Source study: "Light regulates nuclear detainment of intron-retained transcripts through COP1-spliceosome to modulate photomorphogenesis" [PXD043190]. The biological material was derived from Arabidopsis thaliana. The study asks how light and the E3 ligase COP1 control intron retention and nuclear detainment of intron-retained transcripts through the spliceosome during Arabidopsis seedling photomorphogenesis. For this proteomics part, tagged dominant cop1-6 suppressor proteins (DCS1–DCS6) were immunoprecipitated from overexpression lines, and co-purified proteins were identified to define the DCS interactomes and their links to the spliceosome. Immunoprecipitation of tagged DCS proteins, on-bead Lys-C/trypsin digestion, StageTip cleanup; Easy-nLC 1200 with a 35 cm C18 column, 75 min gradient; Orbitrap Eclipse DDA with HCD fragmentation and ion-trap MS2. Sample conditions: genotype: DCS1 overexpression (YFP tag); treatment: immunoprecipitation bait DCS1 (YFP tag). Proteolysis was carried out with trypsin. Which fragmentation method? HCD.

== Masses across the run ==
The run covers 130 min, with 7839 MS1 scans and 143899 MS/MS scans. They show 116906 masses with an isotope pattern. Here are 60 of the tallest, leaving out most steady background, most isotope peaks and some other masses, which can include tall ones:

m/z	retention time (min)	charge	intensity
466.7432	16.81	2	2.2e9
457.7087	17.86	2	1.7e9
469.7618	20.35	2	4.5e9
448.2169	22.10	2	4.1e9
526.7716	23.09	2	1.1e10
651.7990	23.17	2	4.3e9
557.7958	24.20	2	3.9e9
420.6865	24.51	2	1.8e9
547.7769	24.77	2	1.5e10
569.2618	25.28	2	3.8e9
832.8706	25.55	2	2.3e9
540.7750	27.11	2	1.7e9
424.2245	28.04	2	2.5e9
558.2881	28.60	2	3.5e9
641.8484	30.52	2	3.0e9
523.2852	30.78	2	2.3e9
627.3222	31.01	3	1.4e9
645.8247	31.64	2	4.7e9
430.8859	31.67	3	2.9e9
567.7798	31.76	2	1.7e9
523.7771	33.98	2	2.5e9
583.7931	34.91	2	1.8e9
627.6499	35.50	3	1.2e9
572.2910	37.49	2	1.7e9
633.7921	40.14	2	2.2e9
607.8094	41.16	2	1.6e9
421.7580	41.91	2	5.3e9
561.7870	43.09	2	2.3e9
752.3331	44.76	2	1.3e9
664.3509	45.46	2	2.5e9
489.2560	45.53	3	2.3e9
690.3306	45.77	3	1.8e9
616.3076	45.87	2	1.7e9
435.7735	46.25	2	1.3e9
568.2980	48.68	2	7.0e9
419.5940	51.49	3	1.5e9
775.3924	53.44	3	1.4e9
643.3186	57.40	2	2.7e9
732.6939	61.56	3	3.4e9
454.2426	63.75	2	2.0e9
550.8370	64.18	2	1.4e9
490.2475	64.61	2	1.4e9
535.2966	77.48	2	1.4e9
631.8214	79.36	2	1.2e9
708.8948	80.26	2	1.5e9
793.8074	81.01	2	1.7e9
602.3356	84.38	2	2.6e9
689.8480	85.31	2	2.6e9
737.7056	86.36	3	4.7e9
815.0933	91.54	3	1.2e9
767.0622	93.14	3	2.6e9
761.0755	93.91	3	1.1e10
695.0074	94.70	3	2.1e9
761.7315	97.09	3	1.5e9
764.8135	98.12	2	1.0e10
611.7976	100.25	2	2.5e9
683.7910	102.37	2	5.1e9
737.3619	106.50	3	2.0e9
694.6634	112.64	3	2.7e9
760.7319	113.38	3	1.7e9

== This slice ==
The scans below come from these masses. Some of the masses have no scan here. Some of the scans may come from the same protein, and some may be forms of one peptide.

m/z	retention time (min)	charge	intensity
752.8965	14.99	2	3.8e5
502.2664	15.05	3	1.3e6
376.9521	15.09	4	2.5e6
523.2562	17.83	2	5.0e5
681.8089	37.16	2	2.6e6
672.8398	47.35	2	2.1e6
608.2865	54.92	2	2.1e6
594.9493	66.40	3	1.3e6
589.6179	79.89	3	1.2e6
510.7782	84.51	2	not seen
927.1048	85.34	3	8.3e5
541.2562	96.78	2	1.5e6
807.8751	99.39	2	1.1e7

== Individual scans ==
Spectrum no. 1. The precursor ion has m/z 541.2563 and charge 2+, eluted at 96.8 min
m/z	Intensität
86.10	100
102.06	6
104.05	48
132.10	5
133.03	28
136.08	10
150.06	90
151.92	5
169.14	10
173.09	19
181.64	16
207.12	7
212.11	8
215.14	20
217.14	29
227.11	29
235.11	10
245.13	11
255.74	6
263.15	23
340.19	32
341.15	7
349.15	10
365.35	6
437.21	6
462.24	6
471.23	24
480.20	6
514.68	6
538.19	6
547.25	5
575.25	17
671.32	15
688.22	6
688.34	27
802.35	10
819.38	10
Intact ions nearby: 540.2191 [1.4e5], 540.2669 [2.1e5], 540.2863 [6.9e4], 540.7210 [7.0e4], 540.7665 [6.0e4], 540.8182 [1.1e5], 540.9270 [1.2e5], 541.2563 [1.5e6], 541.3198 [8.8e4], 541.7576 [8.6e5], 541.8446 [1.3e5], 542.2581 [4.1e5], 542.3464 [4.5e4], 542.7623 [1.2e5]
Assignments:
150.06: y1
263.15: y2
235.11: b2
349.15: b3
575.25: b5
688.34: b6
819.38: b7
245.13: y2-H2O
671.32: b6-NH3
802.35: b7-NH3
207.12: a2
212.11: int(NP)
227.11: int(PE)
340.19: int(PEI)
471.23: int(PEIM)
86.10: L/I immonium
102.06: E immonium
104.05: M immonium
136.08: Y immonium
Match: YANPEIMIM
Confidence: very strong
From: Beta-glucosidase 23 (BGLU23, Q9SR37) (or a close relative)

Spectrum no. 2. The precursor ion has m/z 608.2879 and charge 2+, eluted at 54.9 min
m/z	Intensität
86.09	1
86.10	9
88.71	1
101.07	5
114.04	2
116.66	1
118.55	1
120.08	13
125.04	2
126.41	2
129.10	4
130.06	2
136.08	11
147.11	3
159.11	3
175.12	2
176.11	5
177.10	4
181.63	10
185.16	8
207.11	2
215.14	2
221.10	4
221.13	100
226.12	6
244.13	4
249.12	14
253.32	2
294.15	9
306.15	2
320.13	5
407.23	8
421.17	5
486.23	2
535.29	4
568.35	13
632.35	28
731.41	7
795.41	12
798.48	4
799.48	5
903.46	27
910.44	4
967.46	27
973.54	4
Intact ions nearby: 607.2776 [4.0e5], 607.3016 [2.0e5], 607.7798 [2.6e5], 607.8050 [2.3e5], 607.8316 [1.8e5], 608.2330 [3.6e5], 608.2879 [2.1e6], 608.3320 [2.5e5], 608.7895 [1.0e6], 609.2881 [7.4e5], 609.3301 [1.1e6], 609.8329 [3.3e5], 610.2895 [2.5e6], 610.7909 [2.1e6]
Assignments:
147.11: y1
294.15: y2
407.23: y3
535.29: y4
632.35: y5
795.41: y6
910.44: y7
967.46: y8
249.12: b2
306.15: b3
421.17: b4
129.10: y1-H2O
568.35: y5-CH4SO
731.41: y6-CH4SO
903.46: y8-CH4SO
221.13: a2
226.12: int(PQ)
320.13: int(FGD)
86.10: L/I immonium
101.07: Q immonium
120.08: F immonium
136.08: Y immonium
Match: TFGDYPQIM[Oxidation]K
Confidence: very strong
From: Beta-glucosidase 23 (BGLU23, Q9SR37) (or a close relative)

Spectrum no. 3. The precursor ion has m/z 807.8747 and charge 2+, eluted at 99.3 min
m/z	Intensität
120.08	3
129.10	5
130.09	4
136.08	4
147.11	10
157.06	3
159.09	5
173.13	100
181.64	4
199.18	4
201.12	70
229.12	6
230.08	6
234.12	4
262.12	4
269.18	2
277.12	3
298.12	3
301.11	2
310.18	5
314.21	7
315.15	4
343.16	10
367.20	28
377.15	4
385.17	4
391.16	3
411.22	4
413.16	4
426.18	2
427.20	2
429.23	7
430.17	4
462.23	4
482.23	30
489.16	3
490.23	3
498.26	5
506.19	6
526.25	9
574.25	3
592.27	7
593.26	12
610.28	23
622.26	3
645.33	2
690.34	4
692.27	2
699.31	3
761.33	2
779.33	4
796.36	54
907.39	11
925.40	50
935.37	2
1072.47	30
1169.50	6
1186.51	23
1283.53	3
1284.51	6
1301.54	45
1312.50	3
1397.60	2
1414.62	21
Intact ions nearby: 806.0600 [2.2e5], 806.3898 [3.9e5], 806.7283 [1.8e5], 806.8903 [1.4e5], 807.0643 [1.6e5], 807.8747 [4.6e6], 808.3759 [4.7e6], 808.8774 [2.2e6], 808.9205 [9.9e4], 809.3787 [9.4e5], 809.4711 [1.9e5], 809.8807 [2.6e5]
Assignments:
147.11: y1
310.18: y2
367.20: y3
482.23: y4
610.28: y5
796.36: y6
925.40: y7
1072.47: y8
1186.51: y9
1301.54: y10
1414.62: y11
201.12: b2
314.21: b3
429.23: b4
690.34: b6
129.10: y1-H2O
130.09: y1-NH3
592.27: y5-H2O
593.26: y5-NH3
779.33: y6-NH3
907.39: y7-H2O
1169.50: y9-NH3
1283.53: y10-H2O
1284.51: y10-NH3
1397.60: y11-NH3
411.22: b4-H2O
526.25: b5-NH3
173.13: a2
229.12: int(LD)
230.08: int(DN)
234.12: int(NF-CO)
262.12: int(NF)
277.12: int(FE)
301.11: int(QDG)
315.15: int(WQ)
343.16: int(LDN)
377.15: int(DNF)
391.16: int(NFE)
430.17: int(WQD)
490.23: int(LDNF)
506.19: int(DNFE)
120.08: F immonium
136.08: Y immonium
159.09: W immonium
Match: SLLDNFEWQDGYK
Confidence: very strong
From: Beta-glucosidase 23 (BGLU23, Q9SR37) (or a close relative)

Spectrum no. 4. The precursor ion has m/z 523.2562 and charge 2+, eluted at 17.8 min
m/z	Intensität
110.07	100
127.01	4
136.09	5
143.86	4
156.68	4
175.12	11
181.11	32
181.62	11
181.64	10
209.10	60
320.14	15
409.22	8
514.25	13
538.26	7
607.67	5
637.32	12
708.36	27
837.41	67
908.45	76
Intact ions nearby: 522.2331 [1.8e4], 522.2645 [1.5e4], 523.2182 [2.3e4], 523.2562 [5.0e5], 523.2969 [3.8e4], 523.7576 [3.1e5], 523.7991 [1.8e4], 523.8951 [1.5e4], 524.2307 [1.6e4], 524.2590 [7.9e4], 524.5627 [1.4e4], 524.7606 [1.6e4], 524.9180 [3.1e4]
Assignments:
175.12: y1
409.22: y3
538.26: y4
637.32: y5
708.36: y6
837.41: y7
908.45: y8
209.10: b2
320.14: b3-H2O
181.11: a2
514.25: precursor-H2O²⁺
110.07: H immonium
Match: HAEAVEAYR
Confidence: very strong
From: Beta-glucosidase 23 (BGLU23, Q9SR37)

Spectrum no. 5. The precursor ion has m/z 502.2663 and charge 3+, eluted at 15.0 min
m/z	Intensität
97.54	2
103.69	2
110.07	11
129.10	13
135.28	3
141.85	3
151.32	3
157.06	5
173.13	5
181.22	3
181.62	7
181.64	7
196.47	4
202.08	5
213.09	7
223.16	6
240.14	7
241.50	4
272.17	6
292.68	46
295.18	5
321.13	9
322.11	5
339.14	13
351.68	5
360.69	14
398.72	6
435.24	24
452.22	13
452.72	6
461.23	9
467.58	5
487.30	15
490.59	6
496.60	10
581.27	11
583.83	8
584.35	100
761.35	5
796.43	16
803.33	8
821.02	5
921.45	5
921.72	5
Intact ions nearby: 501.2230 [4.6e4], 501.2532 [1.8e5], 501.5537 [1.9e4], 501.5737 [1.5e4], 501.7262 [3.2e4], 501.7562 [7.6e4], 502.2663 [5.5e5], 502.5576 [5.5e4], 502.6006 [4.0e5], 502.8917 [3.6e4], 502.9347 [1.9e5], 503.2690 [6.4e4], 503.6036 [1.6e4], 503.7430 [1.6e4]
Assignments:
272.17: y2
487.30: y4
584.35: y5
292.68: y5²⁺
796.43: y7
398.72: y7²⁺
583.83: y10²⁺
435.24: y11³⁺
202.08: b2
339.14: b3
452.22: b4
581.27: b5
921.45: b8
461.23: b8²⁺
321.13: b3-H2O
322.11: b3-NH3
452.72: b8-NH3²⁺
496.60: precursor-NH3³⁺
213.09: int(PD)
110.07: H immonium
Match: SNHLEKPDPSKPR
Confidence: very strong
From: Beta-glucosidase 23 (BGLU23, Q9SR37)

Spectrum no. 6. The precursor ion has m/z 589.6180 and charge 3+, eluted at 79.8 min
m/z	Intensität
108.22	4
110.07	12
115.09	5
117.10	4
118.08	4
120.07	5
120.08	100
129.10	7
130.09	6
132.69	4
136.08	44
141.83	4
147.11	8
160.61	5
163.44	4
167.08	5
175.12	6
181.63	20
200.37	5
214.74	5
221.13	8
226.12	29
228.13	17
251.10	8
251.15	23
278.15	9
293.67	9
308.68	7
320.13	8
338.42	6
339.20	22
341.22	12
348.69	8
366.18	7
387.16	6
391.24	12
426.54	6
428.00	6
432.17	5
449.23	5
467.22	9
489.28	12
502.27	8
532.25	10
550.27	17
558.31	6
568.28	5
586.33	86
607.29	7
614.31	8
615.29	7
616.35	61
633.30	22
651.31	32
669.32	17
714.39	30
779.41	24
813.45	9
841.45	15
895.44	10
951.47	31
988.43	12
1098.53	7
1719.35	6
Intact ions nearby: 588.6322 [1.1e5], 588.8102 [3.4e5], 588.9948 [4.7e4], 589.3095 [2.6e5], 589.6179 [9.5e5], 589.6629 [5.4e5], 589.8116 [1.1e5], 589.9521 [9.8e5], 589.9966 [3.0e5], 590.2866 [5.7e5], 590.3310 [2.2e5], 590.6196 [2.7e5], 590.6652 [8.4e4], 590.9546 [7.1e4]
Assignments:
147.11: y1
278.15: y2
391.24: y3
616.35: y5
308.68: y5²⁺
779.41: y6
951.47: y8
1098.53: y9
251.15: b2
366.18: b3
467.22: b4
568.28: b5
669.32: b6
988.43: b9
129.10: y1-H2O
130.09: y1-NH3
502.27: y4-NH3
550.27: b5-H2O
651.31: b6-H2O
226.12: int(PQ)
320.13: int(FGD)
339.20: int(PQI)
110.07: H immonium
120.08: F immonium
136.08: Y immonium
Match: HLDTTTFGDYPQIMK
Confidence: very strong
From: Beta-glucosidase 23 (BGLU23, Q9SR37)

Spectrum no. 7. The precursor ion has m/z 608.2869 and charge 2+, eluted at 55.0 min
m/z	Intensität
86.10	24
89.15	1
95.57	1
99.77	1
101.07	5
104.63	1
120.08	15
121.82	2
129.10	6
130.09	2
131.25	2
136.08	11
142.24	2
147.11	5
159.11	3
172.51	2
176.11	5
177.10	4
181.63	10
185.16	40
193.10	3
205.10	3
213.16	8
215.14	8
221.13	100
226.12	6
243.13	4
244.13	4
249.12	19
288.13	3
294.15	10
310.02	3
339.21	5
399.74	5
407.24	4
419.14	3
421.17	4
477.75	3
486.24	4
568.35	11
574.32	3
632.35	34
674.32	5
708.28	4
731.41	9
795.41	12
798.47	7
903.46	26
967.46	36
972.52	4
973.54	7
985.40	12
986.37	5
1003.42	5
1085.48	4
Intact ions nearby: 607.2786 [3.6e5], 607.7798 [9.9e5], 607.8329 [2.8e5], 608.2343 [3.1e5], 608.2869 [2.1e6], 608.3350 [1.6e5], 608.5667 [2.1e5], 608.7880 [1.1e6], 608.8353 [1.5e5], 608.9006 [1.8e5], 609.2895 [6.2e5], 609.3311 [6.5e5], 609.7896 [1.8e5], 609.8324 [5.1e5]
Same precursor as scan 2 and at about the same time. The peaks in common include that scan's b2, b4, y1, y2, y3, y5, y6 and y8.
Assignments:
147.11: y1
294.15: y2
407.24: y3
632.35: y5
795.41: y6
967.46: y8
249.12: b2
421.17: b4
129.10: y1-H2O
130.09: y1-NH3
568.35: y5-CH4SO
731.41: y6-CH4SO
903.46: y8-CH4SO
288.13: b3-H2O
221.13: a2
177.10: int(FG-CO)
205.10: int(FG)
226.12: int(PQ)
486.24: int(PQIM[Oxidation])
86.10: L/I immonium
101.07: Q immonium
120.08: F immonium
136.08: Y immonium
Match: TFGDYPQIM[Oxidation]K
Confidence: very strong
From: Beta-glucosidase 23 (BGLU23, Q9SR37) (or a close relative)

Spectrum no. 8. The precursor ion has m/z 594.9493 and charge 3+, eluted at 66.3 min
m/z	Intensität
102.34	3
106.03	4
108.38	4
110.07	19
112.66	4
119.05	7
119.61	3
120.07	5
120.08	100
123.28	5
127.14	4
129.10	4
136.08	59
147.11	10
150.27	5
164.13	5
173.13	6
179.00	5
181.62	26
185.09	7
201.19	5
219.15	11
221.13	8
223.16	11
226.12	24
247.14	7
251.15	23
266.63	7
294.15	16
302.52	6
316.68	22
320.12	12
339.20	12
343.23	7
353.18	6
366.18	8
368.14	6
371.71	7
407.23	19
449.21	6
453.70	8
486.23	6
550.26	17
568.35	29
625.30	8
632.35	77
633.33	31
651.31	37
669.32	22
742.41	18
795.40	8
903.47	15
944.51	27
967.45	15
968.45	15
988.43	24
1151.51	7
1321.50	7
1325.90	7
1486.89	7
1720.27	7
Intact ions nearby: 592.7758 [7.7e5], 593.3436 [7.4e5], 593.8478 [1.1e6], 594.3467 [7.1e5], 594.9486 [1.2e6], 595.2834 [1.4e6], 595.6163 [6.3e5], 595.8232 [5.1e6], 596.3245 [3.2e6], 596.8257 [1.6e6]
Compared with scan 6, the neutral mass is about 15.99 Da heavier. Recurring here: that scan's b2, b3, b6, b9 and y1. Moved by the same mass, divided by the ion's charge: that scan's y2 to 294.15, y3 to 407.23, y5 to 632.35, y5²⁺ to 316.68, y6 to 795.40.
Assignments:
147.11: y1
294.15: y2
407.23: y3
632.35: y5
316.68: y5²⁺
795.40: y6
967.45: y8
251.15: b2
366.18: b3
669.32: b6
988.43: b9
1151.51: b10
129.10: y1-H2O
343.23: y3-CH4SO
568.35: y5-CH4SO
449.21: b4-H2O
550.26: b5-H2O
651.31: b6-H2O
223.16: a2
226.12: int(PQ)
320.12: int(FGD)
339.20: int(PQI)
110.07: H immonium
120.08: F immonium
136.08: Y immonium
968.45: y8 isotope
Match: HLDTTTFGDYPQIM[Oxidation]K
Confidence: very strong
From: Beta-glucosidase 23 (BGLU23, Q9SR37)

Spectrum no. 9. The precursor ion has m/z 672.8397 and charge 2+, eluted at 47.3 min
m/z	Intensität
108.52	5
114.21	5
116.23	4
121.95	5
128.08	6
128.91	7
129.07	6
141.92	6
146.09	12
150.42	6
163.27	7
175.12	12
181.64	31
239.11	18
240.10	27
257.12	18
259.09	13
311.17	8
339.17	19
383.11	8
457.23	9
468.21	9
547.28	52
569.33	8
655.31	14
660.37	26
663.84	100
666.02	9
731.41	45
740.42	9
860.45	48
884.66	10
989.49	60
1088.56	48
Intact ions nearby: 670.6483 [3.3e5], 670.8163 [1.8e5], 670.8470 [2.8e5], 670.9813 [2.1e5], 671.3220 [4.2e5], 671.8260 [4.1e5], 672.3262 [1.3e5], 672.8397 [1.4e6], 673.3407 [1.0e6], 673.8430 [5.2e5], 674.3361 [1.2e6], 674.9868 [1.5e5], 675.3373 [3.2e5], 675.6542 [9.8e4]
Assignments:
175.12: y1
547.28: y5
660.37: y6
731.41: y7
860.45: y8
989.49: y9
1088.56: y10
257.12: b2
239.11: b2-H2O
240.10: b2-NH3
339.17: b3-NH3
468.21: b4-NH3
663.84: precursor-H2O²⁺
259.09: int(EE)
Match: QQVEEAIGSVER
Confidence: very strong
From: COP1-interacting protein 7 (CIP7, O80386)

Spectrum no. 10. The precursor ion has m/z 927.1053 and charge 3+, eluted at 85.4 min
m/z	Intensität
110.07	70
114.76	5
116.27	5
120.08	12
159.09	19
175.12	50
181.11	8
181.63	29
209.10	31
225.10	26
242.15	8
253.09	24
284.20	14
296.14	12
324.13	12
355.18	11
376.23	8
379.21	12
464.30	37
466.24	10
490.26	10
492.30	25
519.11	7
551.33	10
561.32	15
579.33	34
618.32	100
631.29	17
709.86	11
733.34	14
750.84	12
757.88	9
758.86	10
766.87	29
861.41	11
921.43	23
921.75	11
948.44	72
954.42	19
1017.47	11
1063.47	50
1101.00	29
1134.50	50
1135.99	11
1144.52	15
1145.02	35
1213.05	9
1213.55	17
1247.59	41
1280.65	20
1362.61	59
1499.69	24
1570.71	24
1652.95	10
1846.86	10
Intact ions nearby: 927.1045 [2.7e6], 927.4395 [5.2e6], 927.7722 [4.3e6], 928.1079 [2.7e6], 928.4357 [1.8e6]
Assignments:
175.12: y1
490.26: y4
618.32: y6
733.34: y7
861.41: y8
948.44: y9
1063.47: y10
1134.50: y11
1247.59: y12
1362.61: y13
1499.69: y14
1570.71: y15
1101.00: y20²⁺
1144.52: y21²⁺
1213.05: y22²⁺
284.20: b3
492.30: b5
579.33: b6
1280.65: b12
766.87: b14²⁺
1135.99: y21-NH3²⁺
561.32: b6-H2O
464.30: a5
921.43: precursor-NH3³⁺
181.11: int(AH-CO)
209.10: int(AH)
225.10: int(HS)
242.15: int(GIA)
253.09: int(HD)
296.14: int(AHS)
324.13: int(AHD)
355.18: int(PAW)
379.21: int(GIAH)
631.29: int(PAWFE)
110.07: H immonium
120.08: F immonium
159.09: W immonium
1145.02: y21²⁺ isotope
1213.55: y22²⁺ isotope
Match: IGIAHSPAWFEAHDLADSQDGASIDR
Confidence: very strong
From: Beta-glucosidase 23 (BGLU23, Q9SR37)

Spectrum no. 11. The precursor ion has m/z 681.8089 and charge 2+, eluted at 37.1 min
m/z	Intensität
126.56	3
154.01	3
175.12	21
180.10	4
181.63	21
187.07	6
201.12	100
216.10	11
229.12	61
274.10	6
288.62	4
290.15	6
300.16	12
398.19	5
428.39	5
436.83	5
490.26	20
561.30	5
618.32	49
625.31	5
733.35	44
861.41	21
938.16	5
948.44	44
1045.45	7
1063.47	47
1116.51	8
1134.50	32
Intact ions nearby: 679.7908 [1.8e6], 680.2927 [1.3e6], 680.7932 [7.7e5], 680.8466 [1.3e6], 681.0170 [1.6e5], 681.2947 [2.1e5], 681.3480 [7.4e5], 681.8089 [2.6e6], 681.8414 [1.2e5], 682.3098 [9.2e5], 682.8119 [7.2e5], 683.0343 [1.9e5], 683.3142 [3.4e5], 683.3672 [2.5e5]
Against scan 10, this peptide measures about 1416.69 Da lighter. Shared peaks include scan 10's y1, y4, y6, y7, y8, y9, y10 and y11.
Assignments:
175.12: y1
290.15: y2
490.26: y4
561.30: y5
618.32: y6
733.35: y7
861.41: y8
948.44: y9
1063.47: y10
1134.50: y11
229.12: b2
300.16: b3
1045.45: y10-H2O
201.12: a2
187.07: int(AD)
216.10: int(SQ)
274.10: int(ADS)
Match: DLADSQDGASIDR
Confidence: very strong
From: Beta-glucosidase 23 (BGLU23, Q9SR37)

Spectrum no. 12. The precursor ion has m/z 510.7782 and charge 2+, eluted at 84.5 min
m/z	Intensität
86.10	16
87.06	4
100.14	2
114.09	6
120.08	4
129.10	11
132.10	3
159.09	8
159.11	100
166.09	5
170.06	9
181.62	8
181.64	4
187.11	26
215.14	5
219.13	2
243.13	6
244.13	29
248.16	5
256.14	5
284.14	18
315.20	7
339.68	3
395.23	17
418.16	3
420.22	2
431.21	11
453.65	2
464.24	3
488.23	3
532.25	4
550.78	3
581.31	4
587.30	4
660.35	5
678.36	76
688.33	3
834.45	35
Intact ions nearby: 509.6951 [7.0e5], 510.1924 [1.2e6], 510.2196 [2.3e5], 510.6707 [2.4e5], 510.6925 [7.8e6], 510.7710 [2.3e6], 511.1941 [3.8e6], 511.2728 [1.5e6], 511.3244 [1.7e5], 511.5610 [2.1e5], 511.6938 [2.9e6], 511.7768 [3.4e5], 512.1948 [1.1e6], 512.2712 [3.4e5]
Assignments:
248.16: y2
395.23: y3
581.31: y4
678.36: y5
339.68: y5²⁺
834.45: y7
187.11: b2
244.13: b3
129.10: y1-H2O
660.35: y5-H2O
159.11: a2
256.14: int(PW-CO)
284.14: int(PW)
431.21: int(PWF)
532.25: int(PWFT)
120.08: F immonium
159.09: W immonium
Match: SVGVPWFTK
Confidence: very strong
From: COP1-interacting protein 7 (CIP7, O80386)

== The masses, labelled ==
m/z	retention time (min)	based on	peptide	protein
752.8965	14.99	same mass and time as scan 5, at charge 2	SNHLEKPDPSKPR	BGLU23
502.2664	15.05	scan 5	SNHLEKPDPSKPR	BGLU23
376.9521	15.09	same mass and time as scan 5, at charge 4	SNHLEKPDPSKPR	BGLU23
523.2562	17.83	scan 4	HAEAVEAYR	BGLU23
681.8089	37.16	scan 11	DLADSQDGASIDR	BGLU23
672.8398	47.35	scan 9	QQVEEAIGSVER	CIP7
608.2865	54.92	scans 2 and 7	TFGDYPQIM[Oxidation]K	BGLU23 (or a close relative)
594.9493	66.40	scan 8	HLDTTTFGDYPQIM[Oxidation]K	BGLU23
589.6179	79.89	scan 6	HLDTTTFGDYPQIMK	BGLU23
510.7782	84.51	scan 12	SVGVPWFTK	CIP7
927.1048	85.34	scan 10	IGIAHSPAWFEAHDLADSQDGASIDR	BGLU23
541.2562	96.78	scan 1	YANPEIMIM	BGLU23 (or a close relative)
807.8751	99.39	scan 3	SLLDNFEWQDGYK	BGLU23 (or a close relative)

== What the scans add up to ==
- Scans 1, 2, 3, 4, 5, 6, 7, 8, 10 and 11: 8 peptides of Beta-glucosidase 23 (BGLU23, Q9SR37). These scans cover residues 250-258, 268-293, 302-316, 351-363, 409-417 and 469-481 of its 524 residues. 3 of the peptides could also come from a close relative.
- Scans 9 and 12: 2 peptides of COP1-interacting protein 7 (CIP7, O80386). These scans cover residues 66-74 and 421-432 of its 1058 residues.